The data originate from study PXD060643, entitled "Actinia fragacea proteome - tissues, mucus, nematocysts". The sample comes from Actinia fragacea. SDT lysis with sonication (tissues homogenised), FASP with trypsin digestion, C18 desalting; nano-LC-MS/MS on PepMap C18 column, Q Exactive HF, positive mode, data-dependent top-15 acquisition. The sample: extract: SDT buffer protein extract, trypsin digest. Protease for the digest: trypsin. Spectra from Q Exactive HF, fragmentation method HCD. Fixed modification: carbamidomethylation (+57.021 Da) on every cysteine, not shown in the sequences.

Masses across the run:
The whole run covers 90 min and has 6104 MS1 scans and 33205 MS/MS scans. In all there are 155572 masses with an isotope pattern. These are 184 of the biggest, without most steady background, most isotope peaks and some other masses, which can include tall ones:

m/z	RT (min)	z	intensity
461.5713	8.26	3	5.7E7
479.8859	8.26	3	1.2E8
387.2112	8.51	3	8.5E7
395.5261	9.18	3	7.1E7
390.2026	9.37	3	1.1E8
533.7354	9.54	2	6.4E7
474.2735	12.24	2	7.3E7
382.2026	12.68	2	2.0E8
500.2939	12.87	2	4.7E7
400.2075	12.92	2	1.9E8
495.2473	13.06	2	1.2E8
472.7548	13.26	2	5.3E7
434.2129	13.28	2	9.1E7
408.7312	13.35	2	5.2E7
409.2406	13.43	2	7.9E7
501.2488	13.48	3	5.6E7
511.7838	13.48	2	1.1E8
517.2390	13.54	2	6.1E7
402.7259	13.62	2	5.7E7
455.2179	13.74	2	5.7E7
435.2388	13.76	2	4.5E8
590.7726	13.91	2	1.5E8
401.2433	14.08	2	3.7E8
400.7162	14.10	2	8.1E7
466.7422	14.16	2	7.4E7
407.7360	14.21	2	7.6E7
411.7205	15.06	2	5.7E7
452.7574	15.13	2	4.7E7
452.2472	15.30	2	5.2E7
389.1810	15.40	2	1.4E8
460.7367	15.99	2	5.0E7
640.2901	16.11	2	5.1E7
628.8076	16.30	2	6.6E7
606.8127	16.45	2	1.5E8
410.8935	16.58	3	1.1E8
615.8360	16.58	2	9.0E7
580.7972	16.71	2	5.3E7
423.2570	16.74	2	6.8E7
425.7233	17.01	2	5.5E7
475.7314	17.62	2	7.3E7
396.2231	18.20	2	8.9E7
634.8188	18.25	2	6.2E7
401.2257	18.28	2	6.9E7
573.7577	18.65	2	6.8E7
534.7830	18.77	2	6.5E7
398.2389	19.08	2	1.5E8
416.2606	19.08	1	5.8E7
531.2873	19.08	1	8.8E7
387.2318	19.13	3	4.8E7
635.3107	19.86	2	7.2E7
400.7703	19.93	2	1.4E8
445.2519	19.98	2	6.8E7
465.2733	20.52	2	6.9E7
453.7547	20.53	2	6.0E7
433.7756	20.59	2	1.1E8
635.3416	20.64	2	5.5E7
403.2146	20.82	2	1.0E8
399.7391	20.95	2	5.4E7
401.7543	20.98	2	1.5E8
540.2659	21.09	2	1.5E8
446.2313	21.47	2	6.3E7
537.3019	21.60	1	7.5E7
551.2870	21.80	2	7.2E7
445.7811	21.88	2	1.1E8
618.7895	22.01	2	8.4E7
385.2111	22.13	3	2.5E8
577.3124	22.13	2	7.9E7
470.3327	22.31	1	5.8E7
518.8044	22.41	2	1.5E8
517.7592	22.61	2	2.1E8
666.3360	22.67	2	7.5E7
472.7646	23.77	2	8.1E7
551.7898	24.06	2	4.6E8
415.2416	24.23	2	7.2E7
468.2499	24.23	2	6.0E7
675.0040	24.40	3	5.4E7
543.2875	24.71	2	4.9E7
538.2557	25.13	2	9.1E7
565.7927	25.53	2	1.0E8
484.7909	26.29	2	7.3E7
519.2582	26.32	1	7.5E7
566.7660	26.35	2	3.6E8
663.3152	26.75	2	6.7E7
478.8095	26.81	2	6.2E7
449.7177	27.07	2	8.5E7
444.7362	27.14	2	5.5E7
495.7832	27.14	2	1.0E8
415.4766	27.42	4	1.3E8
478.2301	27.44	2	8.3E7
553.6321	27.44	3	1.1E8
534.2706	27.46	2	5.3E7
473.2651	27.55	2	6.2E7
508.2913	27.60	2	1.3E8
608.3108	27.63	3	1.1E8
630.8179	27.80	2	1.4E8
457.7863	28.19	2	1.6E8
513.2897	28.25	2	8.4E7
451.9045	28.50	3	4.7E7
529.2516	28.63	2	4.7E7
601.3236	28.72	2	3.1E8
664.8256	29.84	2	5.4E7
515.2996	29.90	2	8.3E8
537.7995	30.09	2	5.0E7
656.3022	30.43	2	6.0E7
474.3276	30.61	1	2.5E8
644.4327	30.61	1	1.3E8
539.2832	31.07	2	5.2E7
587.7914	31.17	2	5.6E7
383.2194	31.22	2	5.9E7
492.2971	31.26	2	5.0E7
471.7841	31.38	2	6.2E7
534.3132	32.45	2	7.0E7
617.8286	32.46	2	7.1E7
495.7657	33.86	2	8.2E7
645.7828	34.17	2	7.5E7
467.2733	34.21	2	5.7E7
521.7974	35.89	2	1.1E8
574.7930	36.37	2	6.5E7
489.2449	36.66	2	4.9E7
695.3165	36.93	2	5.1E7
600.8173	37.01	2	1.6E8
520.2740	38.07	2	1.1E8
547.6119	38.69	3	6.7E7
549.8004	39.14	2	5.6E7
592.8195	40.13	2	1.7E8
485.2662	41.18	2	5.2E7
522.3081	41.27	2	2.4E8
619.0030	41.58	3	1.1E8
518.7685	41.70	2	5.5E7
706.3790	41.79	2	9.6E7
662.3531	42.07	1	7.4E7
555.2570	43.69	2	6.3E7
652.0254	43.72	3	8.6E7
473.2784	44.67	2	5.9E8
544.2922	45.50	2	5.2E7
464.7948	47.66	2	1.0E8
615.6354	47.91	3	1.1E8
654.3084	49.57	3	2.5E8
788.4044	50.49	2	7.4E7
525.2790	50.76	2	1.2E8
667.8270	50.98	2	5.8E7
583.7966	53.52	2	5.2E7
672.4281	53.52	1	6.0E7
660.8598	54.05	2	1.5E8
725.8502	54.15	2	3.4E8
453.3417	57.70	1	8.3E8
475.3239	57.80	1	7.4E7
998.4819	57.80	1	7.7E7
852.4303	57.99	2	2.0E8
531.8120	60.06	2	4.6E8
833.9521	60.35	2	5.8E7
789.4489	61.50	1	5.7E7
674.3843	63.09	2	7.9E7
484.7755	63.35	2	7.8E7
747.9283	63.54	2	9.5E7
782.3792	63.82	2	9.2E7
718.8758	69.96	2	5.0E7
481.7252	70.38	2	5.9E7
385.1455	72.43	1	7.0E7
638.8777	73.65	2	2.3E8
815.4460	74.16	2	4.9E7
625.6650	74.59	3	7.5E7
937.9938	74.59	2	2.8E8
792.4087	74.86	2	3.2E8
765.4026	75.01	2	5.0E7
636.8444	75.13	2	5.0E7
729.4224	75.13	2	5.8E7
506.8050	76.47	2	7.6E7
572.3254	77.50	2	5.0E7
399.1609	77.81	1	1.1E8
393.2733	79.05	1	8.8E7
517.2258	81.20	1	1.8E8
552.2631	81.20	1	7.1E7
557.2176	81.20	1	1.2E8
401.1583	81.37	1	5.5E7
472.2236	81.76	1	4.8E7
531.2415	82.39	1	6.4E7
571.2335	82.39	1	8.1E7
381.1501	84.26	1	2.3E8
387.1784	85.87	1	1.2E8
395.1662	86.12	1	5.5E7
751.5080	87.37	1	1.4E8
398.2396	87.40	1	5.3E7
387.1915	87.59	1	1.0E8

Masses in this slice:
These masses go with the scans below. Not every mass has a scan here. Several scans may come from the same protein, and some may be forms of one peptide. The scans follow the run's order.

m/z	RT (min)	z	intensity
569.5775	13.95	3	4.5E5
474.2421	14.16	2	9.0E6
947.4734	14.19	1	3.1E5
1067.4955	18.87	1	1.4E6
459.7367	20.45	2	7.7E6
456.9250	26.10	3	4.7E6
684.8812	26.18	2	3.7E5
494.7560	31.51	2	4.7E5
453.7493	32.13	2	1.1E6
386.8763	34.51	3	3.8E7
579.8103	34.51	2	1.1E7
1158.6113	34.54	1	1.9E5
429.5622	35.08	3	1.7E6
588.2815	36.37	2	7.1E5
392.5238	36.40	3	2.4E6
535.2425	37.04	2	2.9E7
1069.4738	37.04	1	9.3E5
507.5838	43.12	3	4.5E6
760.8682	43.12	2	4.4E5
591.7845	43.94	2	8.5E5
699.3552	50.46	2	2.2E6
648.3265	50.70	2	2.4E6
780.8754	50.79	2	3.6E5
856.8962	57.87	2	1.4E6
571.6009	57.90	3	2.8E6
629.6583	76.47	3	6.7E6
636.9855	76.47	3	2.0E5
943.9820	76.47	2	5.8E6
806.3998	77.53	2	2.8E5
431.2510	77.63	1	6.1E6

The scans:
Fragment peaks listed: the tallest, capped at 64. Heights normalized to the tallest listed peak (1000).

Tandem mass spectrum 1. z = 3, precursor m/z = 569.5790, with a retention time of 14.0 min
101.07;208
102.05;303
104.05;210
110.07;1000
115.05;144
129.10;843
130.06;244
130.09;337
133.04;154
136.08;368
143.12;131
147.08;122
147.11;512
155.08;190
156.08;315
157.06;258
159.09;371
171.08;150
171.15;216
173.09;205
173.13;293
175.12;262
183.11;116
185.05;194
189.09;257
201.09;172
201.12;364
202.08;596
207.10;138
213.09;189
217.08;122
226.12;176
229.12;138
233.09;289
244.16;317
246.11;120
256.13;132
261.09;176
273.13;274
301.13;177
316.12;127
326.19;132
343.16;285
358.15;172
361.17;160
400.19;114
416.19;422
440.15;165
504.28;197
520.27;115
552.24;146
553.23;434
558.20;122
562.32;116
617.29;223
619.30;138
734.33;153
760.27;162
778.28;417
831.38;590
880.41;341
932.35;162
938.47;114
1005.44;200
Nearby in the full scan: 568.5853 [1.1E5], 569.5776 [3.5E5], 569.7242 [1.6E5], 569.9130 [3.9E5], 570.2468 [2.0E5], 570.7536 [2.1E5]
Candidate: SNNWAESSPDDNKDK (near certain, 99%)
Annotation: 102.05 -> immonium E | 129.10 -> y1-H2O | 130.09 -> y1-NH3 | 147.11 -> y1 | 159.09 -> immonium W | 185.05 -> b2-NH3 | 202.08 -> b2 | 316.12 -> b3 | 416.19 -> y7^2 | 504.28 -> y4 | 619.30 -> y5 | 734.33 -> y6 | 831.38 -> y7 | 1005.44 -> y9

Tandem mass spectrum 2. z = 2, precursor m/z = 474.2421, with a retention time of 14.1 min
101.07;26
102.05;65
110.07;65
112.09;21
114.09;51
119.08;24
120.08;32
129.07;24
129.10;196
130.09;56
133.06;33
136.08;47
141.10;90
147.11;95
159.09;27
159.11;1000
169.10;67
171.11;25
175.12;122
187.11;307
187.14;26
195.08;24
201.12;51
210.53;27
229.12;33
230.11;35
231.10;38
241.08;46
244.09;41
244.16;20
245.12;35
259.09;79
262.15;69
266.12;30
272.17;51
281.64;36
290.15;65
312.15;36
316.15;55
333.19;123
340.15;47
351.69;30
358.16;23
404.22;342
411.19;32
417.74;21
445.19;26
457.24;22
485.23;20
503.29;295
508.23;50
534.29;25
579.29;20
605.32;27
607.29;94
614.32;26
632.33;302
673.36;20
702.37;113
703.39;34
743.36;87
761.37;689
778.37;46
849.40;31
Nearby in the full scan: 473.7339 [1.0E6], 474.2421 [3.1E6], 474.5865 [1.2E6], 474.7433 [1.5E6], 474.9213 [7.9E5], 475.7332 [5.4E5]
Candidate: SVEEVAASR (near certain, 99%)
Annotation: 102.05 -> immonium E | 112.09 -> immonium R-NH3 | 159.11 -> a2 | 169.10 -> b2-H2O | 171.11 -> internal VA | 175.12 -> y1 | 187.11 -> b2 | 201.12 -> internal VE-CO | 229.12 -> internal VE | 230.11 -> internal AAS | 231.10 -> internal EE-CO | 241.08 -> internal EE-H2O | 245.12 -> y2-NH3 | 259.09 -> internal EE | 262.15 -> y2 | 316.15 -> b3 | 333.19 -> y3 | 340.15 -> internal VEE-H2O | 358.16 -> internal VEE | 404.22 -> y4 | 445.19 -> b4 | 503.29 -> y5 | 614.32 -> y6-H2O | 632.33 -> y6 | 743.36 -> y7-H2O | 761.37 -> y7

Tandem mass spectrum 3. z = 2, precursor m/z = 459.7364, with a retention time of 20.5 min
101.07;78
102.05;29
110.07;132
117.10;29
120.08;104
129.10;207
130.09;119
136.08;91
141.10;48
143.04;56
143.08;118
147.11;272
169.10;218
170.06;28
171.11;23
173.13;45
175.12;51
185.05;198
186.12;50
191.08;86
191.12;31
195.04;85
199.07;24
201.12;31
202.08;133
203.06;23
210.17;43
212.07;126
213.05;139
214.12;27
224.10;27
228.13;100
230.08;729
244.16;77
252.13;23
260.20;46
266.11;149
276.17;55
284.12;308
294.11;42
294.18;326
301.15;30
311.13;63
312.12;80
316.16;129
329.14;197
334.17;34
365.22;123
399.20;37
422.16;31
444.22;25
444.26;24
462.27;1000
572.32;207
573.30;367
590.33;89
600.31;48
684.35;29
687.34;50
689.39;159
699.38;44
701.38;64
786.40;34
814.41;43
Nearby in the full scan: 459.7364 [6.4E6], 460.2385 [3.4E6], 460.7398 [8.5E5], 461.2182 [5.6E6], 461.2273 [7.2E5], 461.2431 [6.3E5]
Candidate: DNVQPAFK (near certain, 99%)
Annotation: 101.07 -> immonium Q | 120.08 -> immonium F | 129.10 -> y1-H2O | 130.09 -> y1-NH3 | 141.10 -> internal PA-CO | 147.11 -> y1 | 169.10 -> internal PA | 186.12 -> internal NV-CO | 202.08 -> a2 | 212.07 -> b2-H2O | 213.05 -> b2-NH3 | 214.12 -> internal NV | 228.13 -> internal VQ | 230.08 -> b2 | 276.17 -> y2-H2O | 294.18 -> y2 | 301.15 -> a3 | 311.13 -> b3-H2O | 312.12 -> b3-NH3 | 316.16 -> internal PAF | 329.14 -> b3 | 365.22 -> y3 | 444.22 -> internal QPAF | 444.26 -> y4-H2O | 462.27 -> y4 | 573.30 -> y5-NH3 | 590.33 -> y5 | 689.39 -> y6 | 786.40 -> y7-NH3

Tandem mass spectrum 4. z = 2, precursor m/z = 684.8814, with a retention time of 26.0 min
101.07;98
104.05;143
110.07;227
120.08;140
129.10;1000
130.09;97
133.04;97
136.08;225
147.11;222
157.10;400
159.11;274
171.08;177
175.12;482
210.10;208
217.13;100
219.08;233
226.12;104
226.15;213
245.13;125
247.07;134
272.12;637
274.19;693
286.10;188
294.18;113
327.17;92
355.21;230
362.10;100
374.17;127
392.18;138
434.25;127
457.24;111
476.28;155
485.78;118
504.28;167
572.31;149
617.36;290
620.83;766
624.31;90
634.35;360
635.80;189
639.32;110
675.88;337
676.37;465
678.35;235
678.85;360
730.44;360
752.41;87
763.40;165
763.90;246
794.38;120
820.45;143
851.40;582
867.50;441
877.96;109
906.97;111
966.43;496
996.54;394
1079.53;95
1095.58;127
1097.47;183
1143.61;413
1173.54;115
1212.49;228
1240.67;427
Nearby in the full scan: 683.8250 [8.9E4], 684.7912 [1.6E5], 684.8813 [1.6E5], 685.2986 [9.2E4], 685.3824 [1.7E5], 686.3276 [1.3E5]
Candidate: KPFEHIITEVR (near certain, 99%)
Annotation: 110.07 -> immonium H | 120.08 -> immonium F | 175.12 -> y1 | 217.13 -> internal PF-CO | 226.15 -> b2 | 245.13 -> internal PF | 274.19 -> y2 | 355.21 -> b3-H2O | 374.17 -> internal PFE | 434.25 -> y7^2 | 504.28 -> y4 | 572.31 -> y9^2 | 617.36 -> y5 | 620.83 -> y10^2 | 624.31 -> internal PFEHI | 639.32 -> b5 | 675.88 -> prec-H2O^2 | 676.37 -> prec-NH3^2 | 730.44 -> y6 | 752.41 -> b6 | 867.50 -> y7 | 996.54 -> y8 | 1095.58 -> b9 | 1143.61 -> y9 | 1240.67 -> y10

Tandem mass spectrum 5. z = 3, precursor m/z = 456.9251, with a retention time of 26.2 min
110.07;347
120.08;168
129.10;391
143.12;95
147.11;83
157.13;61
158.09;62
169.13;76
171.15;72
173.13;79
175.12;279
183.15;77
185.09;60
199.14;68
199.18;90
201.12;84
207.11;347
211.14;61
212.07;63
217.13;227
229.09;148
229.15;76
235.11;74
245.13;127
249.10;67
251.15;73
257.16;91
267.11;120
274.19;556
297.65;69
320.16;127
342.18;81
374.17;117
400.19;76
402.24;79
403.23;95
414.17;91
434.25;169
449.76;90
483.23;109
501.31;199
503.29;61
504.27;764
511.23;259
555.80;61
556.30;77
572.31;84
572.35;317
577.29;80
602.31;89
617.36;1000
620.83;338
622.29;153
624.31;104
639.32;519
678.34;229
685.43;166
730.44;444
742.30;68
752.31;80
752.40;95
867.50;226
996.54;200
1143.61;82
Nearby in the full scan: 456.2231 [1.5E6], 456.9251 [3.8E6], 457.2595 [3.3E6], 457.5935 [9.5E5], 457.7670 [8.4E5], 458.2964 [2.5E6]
Same neutral mass as scan 4, in a different charge state and at about the same time. Shared peaks include scan 4's y5, y6, y7, y7^2, y8, y9, y9^2 and y10^2.
Candidate: KPFEHIITEVR (near certain, 99%)
Annotation: 110.07 -> immonium H | 120.08 -> immonium F | 158.09 -> y1-NH3 | 175.12 -> y1 | 217.13 -> internal PF-CO | 245.13 -> internal PF | 249.10 -> internal EH-H2O | 251.15 -> internal HI | 257.16 -> y2-NH3 | 267.11 -> internal EH | 274.19 -> y2 | 320.16 -> b5^2 | 374.17 -> internal PFE | 403.23 -> y3 | 414.17 -> internal FEH | 434.25 -> y7^2 | 504.27 -> y4 | 511.23 -> internal PFEH | 572.31 -> y9^2 | 617.36 -> y5 | 620.83 -> y10^2 | 622.29 -> b5-NH3 | 624.31 -> internal PFEHI | 639.32 -> b5 | 730.44 -> y6 | 752.40 -> b6 | 867.50 -> y7 | 996.54 -> y8 | 1143.61 -> y9

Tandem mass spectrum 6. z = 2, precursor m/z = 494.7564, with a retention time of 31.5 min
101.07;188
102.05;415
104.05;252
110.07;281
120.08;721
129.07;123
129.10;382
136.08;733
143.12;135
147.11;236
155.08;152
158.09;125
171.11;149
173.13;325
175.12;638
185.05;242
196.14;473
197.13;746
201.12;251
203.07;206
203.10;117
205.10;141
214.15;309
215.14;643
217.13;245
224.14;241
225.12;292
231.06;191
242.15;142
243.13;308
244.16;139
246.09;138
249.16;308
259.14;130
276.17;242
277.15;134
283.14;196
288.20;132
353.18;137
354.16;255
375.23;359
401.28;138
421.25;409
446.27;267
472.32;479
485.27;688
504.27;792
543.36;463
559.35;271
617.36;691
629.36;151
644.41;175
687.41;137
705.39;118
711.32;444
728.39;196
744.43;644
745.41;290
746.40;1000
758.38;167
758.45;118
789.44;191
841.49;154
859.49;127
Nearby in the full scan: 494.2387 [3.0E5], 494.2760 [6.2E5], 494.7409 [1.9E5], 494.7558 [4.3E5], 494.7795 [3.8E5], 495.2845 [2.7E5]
Candidate: DDNTAALLR (very likely, 90%)
Annotation: 158.09 -> y1-NH3 | 175.12 -> y1 | 203.07 -> a2 | 231.06 -> b2 | 288.20 -> y2 | 401.28 -> y3 | 472.32 -> y4 | 543.36 -> y5 | 644.41 -> y6 | 758.45 -> y7

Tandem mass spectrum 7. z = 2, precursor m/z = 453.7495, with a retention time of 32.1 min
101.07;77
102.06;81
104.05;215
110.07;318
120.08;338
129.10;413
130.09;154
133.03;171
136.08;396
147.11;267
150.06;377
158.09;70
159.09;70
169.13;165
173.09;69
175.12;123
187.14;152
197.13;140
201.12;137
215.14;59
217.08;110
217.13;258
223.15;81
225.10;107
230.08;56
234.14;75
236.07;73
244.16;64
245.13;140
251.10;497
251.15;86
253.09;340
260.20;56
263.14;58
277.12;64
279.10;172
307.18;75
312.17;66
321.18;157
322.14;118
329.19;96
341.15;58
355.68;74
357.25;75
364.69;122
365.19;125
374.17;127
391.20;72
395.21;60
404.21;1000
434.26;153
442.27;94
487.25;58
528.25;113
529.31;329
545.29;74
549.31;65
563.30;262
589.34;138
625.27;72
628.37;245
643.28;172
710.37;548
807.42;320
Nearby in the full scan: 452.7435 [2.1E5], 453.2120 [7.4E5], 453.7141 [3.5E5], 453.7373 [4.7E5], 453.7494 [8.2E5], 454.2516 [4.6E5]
Candidate: VPFELSSK (near certain, 99%)
Annotation: 102.06 -> immonium E | 120.08 -> immonium F | 129.10 -> y1-H2O | 130.09 -> y1-NH3 | 147.11 -> y1 | 169.13 -> a2 | 197.13 -> b2 | 234.14 -> y2 | 321.18 -> y3 | 355.68 -> y6^2 | 374.17 -> internal PFE | 395.21 -> y7-H2O^2 | 404.21 -> y7^2 | 434.26 -> y4 | 487.25 -> internal PFEL | 545.29 -> y5-H2O | 563.30 -> y5 | 710.37 -> y6 | 807.42 -> y7

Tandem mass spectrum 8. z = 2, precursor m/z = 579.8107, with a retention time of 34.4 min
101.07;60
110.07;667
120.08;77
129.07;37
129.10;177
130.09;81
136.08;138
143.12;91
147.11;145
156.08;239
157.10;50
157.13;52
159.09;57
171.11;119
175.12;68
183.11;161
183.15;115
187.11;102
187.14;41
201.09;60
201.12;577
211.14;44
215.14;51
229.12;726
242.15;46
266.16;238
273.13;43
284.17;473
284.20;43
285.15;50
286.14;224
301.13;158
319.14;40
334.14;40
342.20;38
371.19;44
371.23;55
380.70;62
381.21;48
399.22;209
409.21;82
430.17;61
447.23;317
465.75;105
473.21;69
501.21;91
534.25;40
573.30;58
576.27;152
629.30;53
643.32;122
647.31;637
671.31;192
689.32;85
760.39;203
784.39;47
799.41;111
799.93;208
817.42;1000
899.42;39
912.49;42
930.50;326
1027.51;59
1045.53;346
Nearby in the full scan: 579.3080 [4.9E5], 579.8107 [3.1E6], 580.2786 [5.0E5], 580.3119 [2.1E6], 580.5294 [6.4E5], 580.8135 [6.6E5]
Candidate: IDIGIAEYHK (near certain, 99%)
Annotation: 110.07 -> immonium H | 129.10 -> y1-H2O | 130.09 -> y1-NH3 | 136.08 -> immonium Y | 143.12 -> internal IG-CO | 147.11 -> y1 | 171.11 -> internal IG | 201.09 -> internal AE | 201.12 -> a2 | 229.12 -> b2 | 242.15 -> internal GIA | 266.16 -> y2-H2O | 273.13 -> internal YH-CO | 284.17 -> y2 | 284.20 -> internal IGI | 286.14 -> internal DIG | 301.13 -> internal YH | 342.20 -> b3 | 371.19 -> internal GIAE | 371.23 -> a4 | 380.70 -> y6^2 | 381.21 -> b4-H2O | 399.22 -> b4 | 409.21 -> y7^2 | 430.17 -> internal EYH | 447.23 -> y3 | 465.75 -> y8^2 | 501.21 -> internal AEYH | 576.27 -> y4 | 629.30 -> y5-H2O | 647.31 -> y5 | 760.39 -> y6 | 799.41 -> y7-H2O | 817.42 -> y7 | 912.49 -> y8-H2O | 930.50 -> y8 | 1027.51 -> y9-H2O | 1045.53 -> y9

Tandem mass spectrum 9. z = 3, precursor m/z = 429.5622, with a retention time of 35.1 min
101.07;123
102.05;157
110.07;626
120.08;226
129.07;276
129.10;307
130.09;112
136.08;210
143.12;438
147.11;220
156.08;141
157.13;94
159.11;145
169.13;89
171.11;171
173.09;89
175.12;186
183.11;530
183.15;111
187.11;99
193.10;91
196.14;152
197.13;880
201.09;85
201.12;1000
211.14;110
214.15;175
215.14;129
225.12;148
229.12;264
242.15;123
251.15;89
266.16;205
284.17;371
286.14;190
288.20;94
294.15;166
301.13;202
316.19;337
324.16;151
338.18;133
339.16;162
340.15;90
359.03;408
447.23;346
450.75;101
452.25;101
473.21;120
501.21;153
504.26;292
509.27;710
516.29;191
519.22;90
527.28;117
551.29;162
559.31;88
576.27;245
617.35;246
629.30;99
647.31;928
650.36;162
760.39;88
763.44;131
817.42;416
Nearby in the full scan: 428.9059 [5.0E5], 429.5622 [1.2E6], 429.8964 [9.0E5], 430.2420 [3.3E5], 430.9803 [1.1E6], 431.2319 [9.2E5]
Relative to scan 8, this peptide measures about 128.06 Da heavier. The peaks in common include that scan's y1, y2, y3, y4, y5, y6 and y7. Moved by the same mass: that scan's b4 to 527.28 (b5 here).
Candidate: QIDIGIAEYHK (near certain, 99%)
Annotation: 101.07 -> a1 | 102.05 -> immonium E | 110.07 -> immonium H | 129.10 -> y1-H2O | 130.09 -> y1-NH3 | 136.08 -> immonium Y | 147.11 -> y1 | 214.15 -> a2 | 225.12 -> b2-NH3 | 242.15 -> b2 | 266.16 -> y2-H2O | 284.17 -> y2 | 286.14 -> internal DIG | 324.16 -> y5^2 | 339.16 -> b3-H2O | 340.15 -> b3-NH3 | 447.23 -> y3 | 452.25 -> b4-H2O | 501.21 -> internal AEYH | 509.27 -> b5-H2O | 527.28 -> b5 | 576.27 -> y4 | 629.30 -> y5-H2O | 647.31 -> y5 | 760.39 -> y6 | 817.42 -> y7

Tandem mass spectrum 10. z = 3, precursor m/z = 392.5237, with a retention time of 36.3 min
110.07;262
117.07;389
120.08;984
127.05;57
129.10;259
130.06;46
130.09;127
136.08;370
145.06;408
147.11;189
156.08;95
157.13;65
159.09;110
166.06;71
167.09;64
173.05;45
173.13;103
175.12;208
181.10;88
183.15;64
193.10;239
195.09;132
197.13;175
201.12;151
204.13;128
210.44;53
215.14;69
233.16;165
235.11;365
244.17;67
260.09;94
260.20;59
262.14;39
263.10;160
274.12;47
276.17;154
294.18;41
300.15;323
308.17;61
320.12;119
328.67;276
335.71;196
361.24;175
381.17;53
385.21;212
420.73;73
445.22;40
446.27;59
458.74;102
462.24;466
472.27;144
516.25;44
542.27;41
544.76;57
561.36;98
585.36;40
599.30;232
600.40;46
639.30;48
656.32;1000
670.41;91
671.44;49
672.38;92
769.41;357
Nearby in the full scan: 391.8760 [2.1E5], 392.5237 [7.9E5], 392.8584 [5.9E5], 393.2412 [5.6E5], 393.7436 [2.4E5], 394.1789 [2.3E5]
Candidate: SGDFLGHWTR (near certain, 99%)
Annotation: 110.07 -> immonium H | 117.07 -> a2 | 120.08 -> immonium F | 127.05 -> b2-H2O | 145.06 -> b2 | 159.09 -> immonium W | 167.09 -> internal GH-CO | 173.05 -> internal GD | 175.12 -> y1 | 195.09 -> internal GH | 235.11 -> internal DF-CO | 260.09 -> b3 | 263.10 -> internal DF | 276.17 -> y2 | 300.15 -> y4^2 | 308.17 -> internal LGH | 320.12 -> internal GDF | 328.67 -> y5^2 | 381.17 -> internal GHW | 385.21 -> y6^2 | 445.22 -> y3-NH3 | 458.74 -> y7^2 | 462.24 -> y3 | 516.25 -> y8^2 | 544.76 -> y9^2 | 599.30 -> y4 | 639.30 -> y5-NH3 | 656.32 -> y5 | 769.41 -> y6

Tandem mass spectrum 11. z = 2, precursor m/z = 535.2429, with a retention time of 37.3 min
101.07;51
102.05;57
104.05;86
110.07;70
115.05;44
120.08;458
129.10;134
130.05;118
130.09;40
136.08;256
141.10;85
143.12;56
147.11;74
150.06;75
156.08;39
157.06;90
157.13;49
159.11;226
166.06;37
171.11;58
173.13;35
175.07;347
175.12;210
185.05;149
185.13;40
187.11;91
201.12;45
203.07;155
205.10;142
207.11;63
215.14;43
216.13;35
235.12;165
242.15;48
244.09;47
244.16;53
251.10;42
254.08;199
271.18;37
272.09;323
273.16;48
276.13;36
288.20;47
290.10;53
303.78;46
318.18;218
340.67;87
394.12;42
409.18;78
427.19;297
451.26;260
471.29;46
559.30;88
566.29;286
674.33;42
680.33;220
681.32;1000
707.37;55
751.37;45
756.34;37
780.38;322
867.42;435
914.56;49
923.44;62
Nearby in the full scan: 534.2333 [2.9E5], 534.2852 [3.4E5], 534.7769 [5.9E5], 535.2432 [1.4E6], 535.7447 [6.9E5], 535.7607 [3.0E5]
Candidate: DSSVDDYLR (near certain, 99%)
Annotation: 136.08 -> immonium Y | 159.11 -> internal SV-CO | 175.07 -> a2 | 175.12 -> y1 | 185.05 -> b2-H2O | 187.11 -> internal SV | 203.07 -> b2 | 271.18 -> y2-NH3 | 272.09 -> b3-H2O | 288.20 -> y2 | 290.10 -> b3 | 394.12 -> internal DDY | 451.26 -> y3 | 566.29 -> y4 | 681.32 -> y5 | 780.38 -> y6 | 867.42 -> y7

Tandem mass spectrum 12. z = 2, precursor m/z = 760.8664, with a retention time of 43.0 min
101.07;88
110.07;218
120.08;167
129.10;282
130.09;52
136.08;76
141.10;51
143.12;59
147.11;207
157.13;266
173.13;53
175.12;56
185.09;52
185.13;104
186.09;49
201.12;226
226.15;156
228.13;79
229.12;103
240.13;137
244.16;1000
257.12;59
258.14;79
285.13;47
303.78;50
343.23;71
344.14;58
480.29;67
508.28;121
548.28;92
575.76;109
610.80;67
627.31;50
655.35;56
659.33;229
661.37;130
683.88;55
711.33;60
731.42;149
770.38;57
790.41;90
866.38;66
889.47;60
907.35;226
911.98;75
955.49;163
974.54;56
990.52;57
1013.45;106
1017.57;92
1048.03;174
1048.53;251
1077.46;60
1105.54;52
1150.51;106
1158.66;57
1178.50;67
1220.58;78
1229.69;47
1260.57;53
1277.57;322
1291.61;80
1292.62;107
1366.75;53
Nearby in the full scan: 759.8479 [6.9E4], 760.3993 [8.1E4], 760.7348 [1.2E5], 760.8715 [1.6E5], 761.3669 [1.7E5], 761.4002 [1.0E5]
Candidate: VTGIHFDFTSGDPK (very likely, 90%)
Annotation: 110.07 -> immonium H | 120.08 -> immonium F | 129.10 -> y1-H2O | 130.09 -> y1-NH3 | 147.11 -> y1 | 173.13 -> a2 | 201.12 -> b2 | 226.15 -> y2-H2O | 240.13 -> b3-H2O | 244.16 -> y2 | 258.14 -> b3 | 285.13 -> internal HF | 480.29 -> a5 | 508.28 -> b5 | 575.76 -> y10^2 | 655.35 -> b6 | 711.33 -> y13^2 | 770.38 -> b7 | 866.38 -> y8 | 1013.45 -> y9 | 1150.51 -> y10 | 1277.57 -> b12

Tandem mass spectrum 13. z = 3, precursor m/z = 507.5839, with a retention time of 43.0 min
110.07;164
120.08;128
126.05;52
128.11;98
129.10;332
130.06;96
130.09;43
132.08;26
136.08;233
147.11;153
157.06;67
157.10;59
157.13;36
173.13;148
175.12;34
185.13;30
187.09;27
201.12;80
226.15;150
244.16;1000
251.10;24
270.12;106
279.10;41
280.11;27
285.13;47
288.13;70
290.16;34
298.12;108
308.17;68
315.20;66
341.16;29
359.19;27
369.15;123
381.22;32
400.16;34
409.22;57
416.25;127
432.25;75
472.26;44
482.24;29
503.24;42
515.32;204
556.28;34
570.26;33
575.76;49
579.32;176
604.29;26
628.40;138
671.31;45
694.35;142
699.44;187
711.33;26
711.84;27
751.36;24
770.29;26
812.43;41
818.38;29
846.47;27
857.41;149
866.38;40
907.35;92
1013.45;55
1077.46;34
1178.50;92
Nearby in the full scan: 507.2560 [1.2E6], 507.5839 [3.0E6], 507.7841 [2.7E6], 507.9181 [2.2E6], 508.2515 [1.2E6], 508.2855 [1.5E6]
The same neutral mass as scan 12, at another charge and at about the same time. Shared peaks include that scan's b2, y1, y2, y8, y9, y10^2 and y13^2.
Candidate: VTGIHFDFTSGDPK (near certain, 99%)
Annotation: 110.07 -> immonium H | 120.08 -> immonium F | 129.10 -> y1-H2O | 130.09 -> y1-NH3 | 147.11 -> y1 | 173.13 -> a2 | 201.12 -> b2 | 226.15 -> y2-H2O | 244.16 -> y2 | 308.17 -> internal GIH | 359.19 -> y3 | 400.16 -> internal HFD | 409.22 -> internal TGIH | 503.24 -> y5 | 575.76 -> y10^2 | 604.29 -> y6 | 711.33 -> y13^2 | 711.84 -> y13^2 13C | 751.36 -> y7 | 866.38 -> y8 | 1013.45 -> y9

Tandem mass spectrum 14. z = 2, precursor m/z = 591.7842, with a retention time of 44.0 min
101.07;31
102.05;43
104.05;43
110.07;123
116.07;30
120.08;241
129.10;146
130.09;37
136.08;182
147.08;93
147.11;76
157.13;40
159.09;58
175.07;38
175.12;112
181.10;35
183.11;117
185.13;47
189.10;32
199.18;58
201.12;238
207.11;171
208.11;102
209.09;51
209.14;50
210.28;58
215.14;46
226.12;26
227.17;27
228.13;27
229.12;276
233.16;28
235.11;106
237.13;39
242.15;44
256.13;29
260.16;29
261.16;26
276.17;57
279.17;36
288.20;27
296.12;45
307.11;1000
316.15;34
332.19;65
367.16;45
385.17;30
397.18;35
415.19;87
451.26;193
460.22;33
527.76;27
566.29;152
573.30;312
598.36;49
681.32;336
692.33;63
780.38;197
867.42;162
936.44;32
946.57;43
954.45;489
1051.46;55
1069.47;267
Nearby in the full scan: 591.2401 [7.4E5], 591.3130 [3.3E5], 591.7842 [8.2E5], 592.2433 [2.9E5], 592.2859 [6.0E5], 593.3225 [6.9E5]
Compared with scan 11, this peptide measures about 113.08 Da heavier. The peaks in common include scan 11's y1, y2, y3, y4, y5, y6 and y7. Moved by the same mass: scan 11's b2 to 316.15 (b3 here).
Candidate: LDSSVDDYLR (near certain, 99%)
Annotation: 136.08 -> immonium Y | 147.08 -> internal SS-CO | 175.07 -> internal SS | 175.12 -> y1 | 201.12 -> a2 | 229.12 -> b2 | 288.20 -> y2 | 316.15 -> b3 | 385.17 -> b4-H2O | 451.26 -> y3 | 566.29 -> y4 | 681.32 -> y5 | 780.38 -> y6 | 867.42 -> y7 | 936.44 -> y8-H2O | 954.45 -> y8 | 1051.46 -> y9-H2O | 1069.47 -> y9

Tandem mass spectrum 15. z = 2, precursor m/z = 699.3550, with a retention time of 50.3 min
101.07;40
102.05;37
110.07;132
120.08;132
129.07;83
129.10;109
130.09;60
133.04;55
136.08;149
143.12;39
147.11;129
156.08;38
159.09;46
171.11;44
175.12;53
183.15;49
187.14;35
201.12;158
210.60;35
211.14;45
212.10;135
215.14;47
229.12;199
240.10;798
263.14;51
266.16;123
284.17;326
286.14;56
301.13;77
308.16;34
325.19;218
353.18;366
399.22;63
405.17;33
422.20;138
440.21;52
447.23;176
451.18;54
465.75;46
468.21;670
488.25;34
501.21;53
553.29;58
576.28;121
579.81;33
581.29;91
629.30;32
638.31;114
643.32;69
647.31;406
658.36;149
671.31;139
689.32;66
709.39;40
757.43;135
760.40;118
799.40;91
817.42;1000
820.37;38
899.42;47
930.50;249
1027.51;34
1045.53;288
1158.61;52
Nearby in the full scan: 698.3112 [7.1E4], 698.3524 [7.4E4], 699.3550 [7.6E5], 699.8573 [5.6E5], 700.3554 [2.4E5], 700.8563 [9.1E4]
Compared with scan 9, this peptide measures about 111.03 Da heavier. The peaks in common include that scan's y1, y2, y3, y4, y5, y6 and y7. Shifted by that mass: that scan's b2 to 353.18 (b3 here), b5 to 638.31 (b6 here).
Candidate: [Gln->pyro-Glu]-QQIDIGIAEYHK (near certain, 99%)
Annotation: 101.07 -> immonium Q | 102.05 -> immonium E | 110.07 -> immonium H | 129.10 -> y1-H2O | 130.09 -> y1-NH3 | 136.08 -> immonium Y | 143.12 -> internal IG-CO | 147.11 -> y1 | 171.11 -> internal IG | 201.12 -> internal ID-CO | 212.10 -> a2 | 229.12 -> internal ID | 240.10 -> b2 | 266.16 -> y2-H2O | 284.17 -> y2 | 286.14 -> internal DIG | 301.13 -> internal YH | 325.19 -> a3 | 353.18 -> b3 | 399.22 -> internal IDIG | 440.21 -> a4 | 447.23 -> y3 | 451.18 -> b4-NH3 | 465.75 -> y8^2 | 468.21 -> b4 | 501.21 -> internal AEYH | 553.29 -> a5 | 576.28 -> y4 | 579.81 -> y10^2 | 581.29 -> b5 | 629.30 -> y5-H2O | 638.31 -> b6 | 647.31 -> y5 | 760.40 -> y6 | 799.40 -> y7-H2O | 817.42 -> y7 | 930.50 -> y8 | 1027.51 -> y9-H2O | 1045.53 -> y9 | 1158.61 -> y10

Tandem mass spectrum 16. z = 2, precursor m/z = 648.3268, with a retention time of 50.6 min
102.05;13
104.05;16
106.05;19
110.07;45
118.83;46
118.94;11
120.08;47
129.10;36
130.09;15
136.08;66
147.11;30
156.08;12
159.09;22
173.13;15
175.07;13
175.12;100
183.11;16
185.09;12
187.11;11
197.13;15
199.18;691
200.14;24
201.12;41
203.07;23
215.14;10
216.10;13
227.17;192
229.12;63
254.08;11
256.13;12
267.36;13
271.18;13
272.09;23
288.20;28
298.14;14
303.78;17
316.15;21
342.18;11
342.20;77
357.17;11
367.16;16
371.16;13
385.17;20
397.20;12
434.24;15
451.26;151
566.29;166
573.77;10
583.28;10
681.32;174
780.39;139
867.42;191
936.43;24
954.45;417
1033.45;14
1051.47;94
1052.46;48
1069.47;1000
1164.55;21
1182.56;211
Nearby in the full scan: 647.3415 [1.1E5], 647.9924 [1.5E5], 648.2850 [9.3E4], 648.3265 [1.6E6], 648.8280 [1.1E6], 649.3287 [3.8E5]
Against scan 14, the neutral mass is about 113.09 Da heavier. Recurring here: that scan's y2, y3, y4, y5, y6, y7, y8 and y9. Moved by the same mass: that scan's b2 to 342.20 (b3 here).
Candidate: ILDSSVDDYLR (near certain, 99%)
Annotation: 136.08 -> immonium Y | 175.07 -> internal SS | 175.12 -> y1 | 187.11 -> internal SV | 199.18 -> a2 | 201.12 -> internal LD-CO | 203.07 -> internal DS | 227.17 -> b2 | 229.12 -> internal LD | 271.18 -> y2-NH3 | 288.20 -> y2 | 298.14 -> internal LDS-H2O | 316.15 -> internal LDS | 342.20 -> b3 | 434.24 -> y3-NH3 | 451.26 -> y3 | 566.29 -> y4 | 583.28 -> y10-NH3^2 | 681.32 -> y5 | 780.39 -> y6 | 867.42 -> y7 | 936.43 -> y8-H2O | 954.45 -> y8 | 1051.47 -> y9-H2O | 1052.46 -> y9-NH3 | 1069.47 -> y9 | 1164.55 -> y10-H2O | 1182.56 -> y10

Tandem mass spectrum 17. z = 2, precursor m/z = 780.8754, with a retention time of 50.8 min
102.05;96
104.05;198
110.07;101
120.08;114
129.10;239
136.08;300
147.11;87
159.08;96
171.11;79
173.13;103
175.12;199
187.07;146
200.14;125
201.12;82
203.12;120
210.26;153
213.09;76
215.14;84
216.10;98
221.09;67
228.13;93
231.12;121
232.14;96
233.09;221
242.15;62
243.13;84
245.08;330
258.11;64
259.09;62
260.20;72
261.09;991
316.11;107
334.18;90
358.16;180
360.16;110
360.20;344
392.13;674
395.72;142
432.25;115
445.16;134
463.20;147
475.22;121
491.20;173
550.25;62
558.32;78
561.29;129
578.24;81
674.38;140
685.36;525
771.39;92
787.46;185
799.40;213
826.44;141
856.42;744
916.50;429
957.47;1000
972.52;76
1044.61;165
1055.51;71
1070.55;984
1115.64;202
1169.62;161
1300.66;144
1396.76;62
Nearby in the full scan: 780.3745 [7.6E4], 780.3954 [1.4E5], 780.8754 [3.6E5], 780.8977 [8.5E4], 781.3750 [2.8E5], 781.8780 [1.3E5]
Candidate: MEMVLTGNPIDANR (near certain, 99%)
Annotation: 102.05 -> immonium E | 104.05 -> immonium M | 159.08 -> internal TG | 175.12 -> y1 | 187.07 -> internal DA | 203.12 -> internal MV-CO | 215.14 -> internal LT | 231.12 -> internal MV | 233.09 -> a2 | 261.09 -> b2 | 360.16 -> internal EMV | 360.20 -> y3 | 392.13 -> b3 | 463.20 -> a4 | 475.22 -> y4 | 491.20 -> b4 | 685.36 -> y6 | 799.40 -> y7 | 856.42 -> y8 | 957.47 -> y9 | 1070.55 -> y10 | 1169.62 -> y11 | 1300.66 -> y12

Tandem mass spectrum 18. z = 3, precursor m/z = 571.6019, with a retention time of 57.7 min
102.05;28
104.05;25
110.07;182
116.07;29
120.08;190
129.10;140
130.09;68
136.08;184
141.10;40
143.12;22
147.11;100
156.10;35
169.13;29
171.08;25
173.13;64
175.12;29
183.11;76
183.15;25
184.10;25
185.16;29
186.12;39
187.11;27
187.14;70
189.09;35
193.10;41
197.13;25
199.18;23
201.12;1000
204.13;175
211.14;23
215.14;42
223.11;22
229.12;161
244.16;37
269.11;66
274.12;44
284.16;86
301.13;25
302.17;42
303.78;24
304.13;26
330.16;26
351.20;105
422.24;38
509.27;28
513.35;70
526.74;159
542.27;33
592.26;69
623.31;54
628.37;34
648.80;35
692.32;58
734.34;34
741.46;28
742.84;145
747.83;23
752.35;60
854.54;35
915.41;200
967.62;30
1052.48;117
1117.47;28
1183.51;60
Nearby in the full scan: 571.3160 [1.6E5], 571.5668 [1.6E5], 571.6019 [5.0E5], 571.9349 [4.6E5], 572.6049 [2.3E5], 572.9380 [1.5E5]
Candidate: DLTSIMHYENSAFGK (near certain, 99%)
Annotation: 102.05 -> immonium E | 104.05 -> immonium M | 110.07 -> immonium H | 120.08 -> immonium F | 129.10 -> y1-H2O | 130.09 -> y1-NH3 | 136.08 -> immonium Y | 147.11 -> y1 | 171.08 -> internal TS-H2O | 186.12 -> y2-H2O | 187.11 -> y2-NH3 | 187.14 -> internal LT-CO | 189.09 -> internal TS | 197.13 -> internal LT-H2O | 201.12 -> a2 | 204.13 -> y2 | 215.14 -> internal LT | 229.12 -> b2 | 269.11 -> internal MH | 301.13 -> internal HY | 302.17 -> a3 | 330.16 -> b3 | 351.20 -> y3 | 422.24 -> y4 | 509.27 -> y5 | 526.74 -> y9^2 | 592.26 -> y10^2 | 623.31 -> y6 | 648.80 -> y11^2 | 692.32 -> y12^2 | 734.34 -> y7-H2O | 742.84 -> y13^2 | 752.35 -> y7 | 915.41 -> y8 | 1052.48 -> y9 | 1183.51 -> y10

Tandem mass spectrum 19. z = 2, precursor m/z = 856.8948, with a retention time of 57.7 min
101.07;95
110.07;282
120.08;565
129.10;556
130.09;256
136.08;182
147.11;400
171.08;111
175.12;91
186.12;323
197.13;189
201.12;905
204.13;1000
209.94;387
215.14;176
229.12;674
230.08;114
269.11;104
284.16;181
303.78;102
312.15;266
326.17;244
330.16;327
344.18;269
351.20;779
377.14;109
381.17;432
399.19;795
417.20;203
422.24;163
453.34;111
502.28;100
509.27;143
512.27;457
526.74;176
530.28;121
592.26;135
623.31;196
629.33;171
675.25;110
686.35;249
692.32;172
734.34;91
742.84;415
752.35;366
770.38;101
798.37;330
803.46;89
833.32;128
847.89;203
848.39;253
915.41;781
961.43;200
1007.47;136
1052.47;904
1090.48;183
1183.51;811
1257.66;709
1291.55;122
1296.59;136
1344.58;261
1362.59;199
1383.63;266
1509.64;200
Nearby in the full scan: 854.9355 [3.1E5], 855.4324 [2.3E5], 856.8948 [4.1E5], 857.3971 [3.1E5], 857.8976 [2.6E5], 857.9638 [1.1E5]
Same neutral mass as scan 18, in a different charge state and at about the same time. Recurring here: that scan's y7, y8, y9, y9^2, y10, y10^2, y12^2 and y13^2.
Candidate: DLTSIMHYENSAFGK (near certain, 99%)
Annotation: 110.07 -> immonium H | 120.08 -> immonium F | 129.10 -> y1-H2O | 130.09 -> y1-NH3 | 136.08 -> immonium Y | 147.11 -> y1 | 186.12 -> y2-H2O | 197.13 -> internal LT-H2O | 201.12 -> a2 | 204.13 -> y2 | 215.14 -> internal LT | 229.12 -> b2 | 269.11 -> internal MH | 312.15 -> b3-H2O | 330.16 -> b3 | 351.20 -> y3 | 399.19 -> b4-H2O | 417.20 -> b4 | 422.24 -> y4 | 502.28 -> a5 | 509.27 -> y5 | 512.27 -> b5-H2O | 526.74 -> y9^2 | 530.28 -> b5 | 592.26 -> y10^2 | 623.31 -> y6 | 692.32 -> y12^2 | 734.34 -> y7-H2O | 742.84 -> y13^2 | 752.35 -> y7 | 770.38 -> a7 | 798.37 -> b7 | 847.89 -> prec-H2O^2 | 848.39 -> prec-NH3^2 | 915.41 -> y8 | 961.43 -> b8 | 1052.47 -> y9 | 1090.48 -> b9 | 1183.51 -> y10 | 1291.55 -> b11 | 1296.59 -> y11 | 1344.58 -> b12-H2O | 1362.59 -> b12 | 1383.63 -> y12

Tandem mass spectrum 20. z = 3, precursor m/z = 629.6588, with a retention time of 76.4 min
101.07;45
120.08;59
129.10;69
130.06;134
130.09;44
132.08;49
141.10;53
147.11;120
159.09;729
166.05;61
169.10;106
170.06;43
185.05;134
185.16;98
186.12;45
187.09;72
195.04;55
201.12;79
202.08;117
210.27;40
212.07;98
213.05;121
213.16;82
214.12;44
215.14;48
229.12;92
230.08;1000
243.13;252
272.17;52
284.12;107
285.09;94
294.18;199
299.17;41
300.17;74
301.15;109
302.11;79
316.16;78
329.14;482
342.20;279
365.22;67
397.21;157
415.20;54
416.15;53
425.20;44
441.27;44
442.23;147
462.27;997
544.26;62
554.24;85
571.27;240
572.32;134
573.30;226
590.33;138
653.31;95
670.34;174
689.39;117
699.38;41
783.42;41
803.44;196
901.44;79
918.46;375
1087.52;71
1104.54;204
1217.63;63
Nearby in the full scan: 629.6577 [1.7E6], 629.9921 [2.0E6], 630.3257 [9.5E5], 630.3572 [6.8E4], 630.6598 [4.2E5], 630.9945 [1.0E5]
Relative to scan 3, the neutral mass is about 968.50 Da heavier. Recurring here: scan 3's b2, b3, y1, y2, y3, y4, y5 and y6.
Candidate: DNVIEVLWDNVQPAFK (near certain, 99%)
Annotation: 101.07 -> immonium Q | 120.08 -> immonium F | 129.10 -> y1-H2O | 130.09 -> y1-NH3 | 141.10 -> internal PA-CO | 147.11 -> y1 | 159.09 -> immonium W | 169.10 -> internal PA | 185.16 -> internal VI-CO | 186.12 -> internal NV-CO | 201.12 -> internal EV-CO | 202.08 -> a2 | 212.07 -> b2-H2O | 213.05 -> b2-NH3 | 213.16 -> internal VI | 214.12 -> internal NV | 215.14 -> internal IE-CO | 229.12 -> internal EV | 230.08 -> b2 | 243.13 -> internal IE | 272.17 -> internal LW-CO | 294.18 -> y2 | 300.17 -> internal LW | 301.15 -> a3 | 302.11 -> internal WD | 316.16 -> internal PAF | 329.14 -> b3 | 342.20 -> internal VIE | 365.22 -> y3 | 415.20 -> internal LWD | 416.15 -> internal WDN | 425.20 -> b4-NH3 | 441.27 -> internal VIEV | 442.23 -> b4 | 462.27 -> y4 | 544.26 -> y9-NH3^2 | 554.24 -> b5-NH3 | 571.27 -> b5 | 573.30 -> y5-NH3 | 590.33 -> y5 | 653.31 -> b6-NH3 | 670.34 -> b6 | 689.39 -> y6 | 783.42 -> b7 | 803.44 -> y7 | 901.44 -> y8-NH3 | 918.46 -> y8 | 1087.52 -> y9-NH3 | 1104.54 -> y9 | 1217.63 -> y10

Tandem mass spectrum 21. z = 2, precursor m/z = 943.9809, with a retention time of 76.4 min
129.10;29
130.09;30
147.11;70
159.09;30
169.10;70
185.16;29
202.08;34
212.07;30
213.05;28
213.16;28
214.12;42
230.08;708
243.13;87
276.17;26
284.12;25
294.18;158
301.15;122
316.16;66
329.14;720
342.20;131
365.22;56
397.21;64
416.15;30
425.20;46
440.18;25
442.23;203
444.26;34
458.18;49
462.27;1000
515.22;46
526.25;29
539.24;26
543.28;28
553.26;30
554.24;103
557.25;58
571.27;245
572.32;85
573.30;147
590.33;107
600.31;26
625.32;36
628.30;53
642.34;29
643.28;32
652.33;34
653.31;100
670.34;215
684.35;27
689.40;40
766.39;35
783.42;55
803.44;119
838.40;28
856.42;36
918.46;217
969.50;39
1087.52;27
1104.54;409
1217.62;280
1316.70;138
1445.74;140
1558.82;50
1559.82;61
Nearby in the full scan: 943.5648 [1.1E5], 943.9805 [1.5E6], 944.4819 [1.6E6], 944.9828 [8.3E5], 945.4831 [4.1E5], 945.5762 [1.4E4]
The same neutral mass as scan 20, at another charge and at about the same time. Shared peaks include scan 20's y3, y4, y5, y6, y7, y8, y9 and y10.
Candidate: DNVIEVLWDNVQPAFK (near certain, 99%)
Annotation: 129.10 -> y1-H2O | 130.09 -> y1-NH3 | 147.11 -> y1 | 159.09 -> immonium W | 169.10 -> internal PA | 185.16 -> internal VI-CO | 202.08 -> a2 | 212.07 -> b2-H2O | 213.05 -> b2-NH3 | 213.16 -> internal VI | 214.12 -> internal NV | 230.08 -> b2 | 243.13 -> internal IE | 276.17 -> y2-H2O | 294.18 -> y2 | 301.15 -> a3 | 316.16 -> internal PAF | 329.14 -> b3 | 342.20 -> internal VIE | 365.22 -> y3 | 416.15 -> internal WDN | 425.20 -> b4-NH3 | 442.23 -> b4 | 444.26 -> y4-H2O | 462.27 -> y4 | 515.22 -> internal WDNV | 543.28 -> a5 | 553.26 -> b5-H2O | 554.24 -> b5-NH3 | 571.27 -> b5 | 573.30 -> y5-NH3 | 590.33 -> y5 | 600.31 -> y10-H2O^2 | 642.34 -> a6 | 652.33 -> b6-H2O | 653.31 -> b6-NH3 | 670.34 -> b6 | 689.40 -> y6 | 766.39 -> b7-NH3 | 783.42 -> b7 | 803.44 -> y7 | 918.46 -> y8 | 969.50 -> b8 | 1087.52 -> y9-NH3 | 1104.54 -> y9 | 1217.62 -> y10 | 1316.70 -> y11 | 1445.74 -> y12 | 1558.82 -> y13 | 1559.82 -> y13 13C

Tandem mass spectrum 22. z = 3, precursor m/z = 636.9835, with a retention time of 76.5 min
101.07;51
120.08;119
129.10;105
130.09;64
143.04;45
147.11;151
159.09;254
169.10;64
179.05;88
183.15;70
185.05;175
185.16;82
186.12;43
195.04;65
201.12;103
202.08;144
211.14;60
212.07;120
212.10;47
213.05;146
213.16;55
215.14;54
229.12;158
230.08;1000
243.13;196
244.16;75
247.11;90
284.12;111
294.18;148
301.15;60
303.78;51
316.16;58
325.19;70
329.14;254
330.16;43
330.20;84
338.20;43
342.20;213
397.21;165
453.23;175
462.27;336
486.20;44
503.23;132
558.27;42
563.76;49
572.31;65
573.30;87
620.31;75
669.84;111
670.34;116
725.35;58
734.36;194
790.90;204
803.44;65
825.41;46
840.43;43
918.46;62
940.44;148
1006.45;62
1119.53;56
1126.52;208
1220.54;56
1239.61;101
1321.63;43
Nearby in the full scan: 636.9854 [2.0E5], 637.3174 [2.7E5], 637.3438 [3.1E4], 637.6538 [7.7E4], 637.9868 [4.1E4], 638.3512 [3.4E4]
Against scan 20, the neutral mass is about 21.97 Da heavier. Shared peaks include that scan's b2, b3, b6, y1, y2, y4 and y7. Moved by the same mass: scan 20's y8 to 940.44, y9 to 1126.52, y10 to 1239.61.
Candidate: DNVIEVLWDNVQPAFK plus a sodium ion in place of a proton (+21.982 Da), site not determined (very likely, 90%)
Annotation: 101.07 -> immonium Q | 120.08 -> immonium F | 129.10 -> y1-H2O | 130.09 -> y1-NH3 | 147.11 -> y1 | 159.09 -> immonium W | 169.10 -> internal PA | 185.16 -> internal VI-CO | 201.12 -> internal EV-CO | 202.08 -> a2 | 212.07 -> b2-H2O | 213.05 -> b2-NH3 | 213.16 -> internal VI | 215.14 -> internal IE-CO | 229.12 -> internal EV | 230.08 -> b2 | 243.13 -> internal IE | 294.18 -> y2 | 301.15 -> a3 | 316.16 -> internal PAF | 325.19 -> internal VQP | 329.14 -> b3 | 342.20 -> internal VIE | 462.27 -> y4 | 563.76 -> y9^2 | 573.30 -> y5-NH3 | 620.31 -> y10^2 | 669.84 -> y11^2 | 670.34 -> b6 | 725.35 -> y12-H2O^2 | 734.36 -> y12^2 | 790.90 -> y13^2 | 803.44 -> y7 | 840.43 -> y14^2 | 940.44 -> y8 | 1126.52 -> y9 | 1220.54 -> b10 | 1239.61 -> y10

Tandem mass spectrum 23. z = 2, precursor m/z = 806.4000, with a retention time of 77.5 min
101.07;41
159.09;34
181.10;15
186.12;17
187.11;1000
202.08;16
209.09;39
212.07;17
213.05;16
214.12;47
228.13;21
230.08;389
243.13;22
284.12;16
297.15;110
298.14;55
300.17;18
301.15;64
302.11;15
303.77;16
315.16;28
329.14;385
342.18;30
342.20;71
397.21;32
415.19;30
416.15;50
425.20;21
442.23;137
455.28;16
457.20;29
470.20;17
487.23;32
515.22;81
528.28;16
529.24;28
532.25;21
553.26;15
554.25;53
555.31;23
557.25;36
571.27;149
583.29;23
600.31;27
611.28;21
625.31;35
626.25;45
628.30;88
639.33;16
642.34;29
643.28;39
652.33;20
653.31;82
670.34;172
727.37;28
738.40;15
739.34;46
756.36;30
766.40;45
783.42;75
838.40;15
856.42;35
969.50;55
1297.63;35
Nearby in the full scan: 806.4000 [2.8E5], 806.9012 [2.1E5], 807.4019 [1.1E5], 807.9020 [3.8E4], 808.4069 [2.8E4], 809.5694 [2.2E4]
Compared with scan 21, the neutral mass is about 275.16 Da lighter. Shared peaks include that scan's b2, b3, b4, b5, b6, b7 and b8. Moved by the same mass: scan 21's y4 to 187.11 (y2 here), y5 to 315.16 (y3 here), y7 to 528.28 (y5 here).
Candidate: DNVIEVLWDNVQPA (near certain, 99%)
Annotation: 101.07 -> immonium Q | 159.09 -> immonium W | 186.12 -> internal NV-CO | 187.11 -> y2 | 202.08 -> a2 | 212.07 -> b2-H2O | 213.05 -> b2-NH3 | 214.12 -> internal NV | 228.13 -> internal VQ | 230.08 -> b2 | 243.13 -> internal IE | 297.15 -> y3-H2O | 298.14 -> y3-NH3 | 300.17 -> internal LW | 301.15 -> a3 | 302.11 -> internal WD | 315.16 -> y3 | 329.14 -> b3 | 342.18 -> internal NVQ | 342.20 -> internal VIE | 397.21 -> y4-NH3 | 415.19 -> internal LWD | 416.15 -> internal WDN | 425.20 -> b4-NH3 | 442.23 -> b4 | 455.28 -> internal IEVL | 457.20 -> internal DNVQ | 515.22 -> internal WDNV | 528.28 -> y5 | 529.24 -> internal LWDN | 553.26 -> b5-H2O | 554.25 -> b5-NH3 | 571.27 -> b5 | 642.34 -> a6 | 652.33 -> b6-H2O | 653.31 -> b6-NH3 | 670.34 -> b6 | 766.40 -> b7-NH3 | 783.42 -> b7 | 969.50 -> b8 | 1297.63 -> b11

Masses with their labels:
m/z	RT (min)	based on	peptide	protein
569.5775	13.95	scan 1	SNNWAESSPDDNKDK	Plasminogen activator inhibitor 1 RNA-binding protein-like isoform X1 (A0A6P8IIE3)
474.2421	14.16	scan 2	SVEEVAASR	Metalloendopeptidase (A0A6P8HBG8)
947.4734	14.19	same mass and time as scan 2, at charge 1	SVEEVAASR	Metalloendopeptidase (A0A6P8HBG8)
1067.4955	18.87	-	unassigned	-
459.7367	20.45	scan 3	DNVQPAFK	Metalloendopeptidase (A0A6P8HBG8)
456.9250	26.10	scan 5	KPFEHIITEVR	Enoyl-CoA hydratase, mitochondrial (A0A6P8IBE5)
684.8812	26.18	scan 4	KPFEHIITEVR	Enoyl-CoA hydratase, mitochondrial (A0A6P8IBE5)
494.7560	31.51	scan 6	DDNTAALLR	Metalloendopeptidase (A0A6P8HBG8)
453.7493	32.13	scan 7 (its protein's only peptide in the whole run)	VPFELSSK	Uncharacterized protein LOC116302494 (A0A6P8IM22) (rests on one peptide)
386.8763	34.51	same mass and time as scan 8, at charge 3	IDIGIAEYHK	Metalloendopeptidase (A0A6P8HBG8)
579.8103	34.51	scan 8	IDIGIAEYHK	Metalloendopeptidase (A0A6P8HBG8)
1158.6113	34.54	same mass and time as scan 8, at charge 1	IDIGIAEYHK	Metalloendopeptidase (A0A6P8HBG8)
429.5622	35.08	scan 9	QIDIGIAEYHK	Metalloendopeptidase (A0A6P8HBG8)
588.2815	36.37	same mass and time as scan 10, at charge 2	SGDFLGHWTR	Enoyl-CoA hydratase, mitochondrial (A0A6P8IBE5)
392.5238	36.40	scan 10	SGDFLGHWTR	Enoyl-CoA hydratase, mitochondrial (A0A6P8IBE5)
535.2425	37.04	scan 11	DSSVDDYLR	Metalloendopeptidase (A0A6P8HBG8)
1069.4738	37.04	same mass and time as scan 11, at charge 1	DSSVDDYLR	Metalloendopeptidase (A0A6P8HBG8)
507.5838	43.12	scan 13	VTGIHFDFTSGDPK	Plasminogen activator inhibitor 1 RNA-binding protein-like isoform X1 (A0A6P8IIE3)
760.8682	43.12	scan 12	VTGIHFDFTSGDPK	Plasminogen activator inhibitor 1 RNA-binding protein-like isoform X1 (A0A6P8IIE3)
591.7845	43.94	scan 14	LDSSVDDYLR	Metalloendopeptidase (A0A6P8HBG8)
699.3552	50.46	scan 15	[Gln->pyro-Glu]-QQIDIGIAEYHK	Metalloendopeptidase (A0A6P8HBG8)
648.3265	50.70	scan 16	ILDSSVDDYLR	Metalloendopeptidase (A0A6P8HBG8)
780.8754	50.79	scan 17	MEMVLTGNPIDANR	Enoyl-CoA hydratase, mitochondrial (A0A6P8IBE5)
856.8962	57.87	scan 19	DLTSIMHYENSAFGK	Metalloendopeptidase (A0A6P8HBG8)
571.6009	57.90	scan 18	DLTSIMHYENSAFGK	Metalloendopeptidase (A0A6P8HBG8)
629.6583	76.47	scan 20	DNVIEVLWDNVQPAFK	Metalloendopeptidase (A0A6P8HBG8)
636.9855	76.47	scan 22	DNVIEVLWDNVQPAFK + a sodium ion in place of a proton (+21.982 Da) (site open)	Metalloendopeptidase (A0A6P8HBG8)
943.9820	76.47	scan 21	DNVIEVLWDNVQPAFK	Metalloendopeptidase (A0A6P8HBG8)
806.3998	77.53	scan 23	DNVIEVLWDNVQPA	Metalloendopeptidase (A0A6P8HBG8)
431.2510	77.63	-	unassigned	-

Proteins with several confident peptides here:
- Scans 1, 12 and 13: 2 peptides of Plasminogen activator inhibitor 1 RNA-binding protein-like isoform X1 (LOC116301688, A0A6P8IIE3, Actinia tenebrosa). These scans cover residues 231-245 and 330-343 of its 402 residues.
- Scans 2, 3, 6, 8, 9, 11, 14, 15, 16, 18, 19, 20, 21, 22 and 23: 12 peptides of Metalloendopeptidase (LOC116290089, A0A6P8HBG8, Actinia tenebrosa). These scans cover residues 51-59, 76-84, 105-127, 198-213 and 232-246 of its 602 residues.
- Scans 4, 5, 10 and 17: 3 peptides of Enoyl-CoA hydratase, mitochondrial (LOC116298439, A0A6P8IBE5, Actinia tenebrosa). These scans cover residues 35-45, 117-126 and 193-206 of its 294 residues.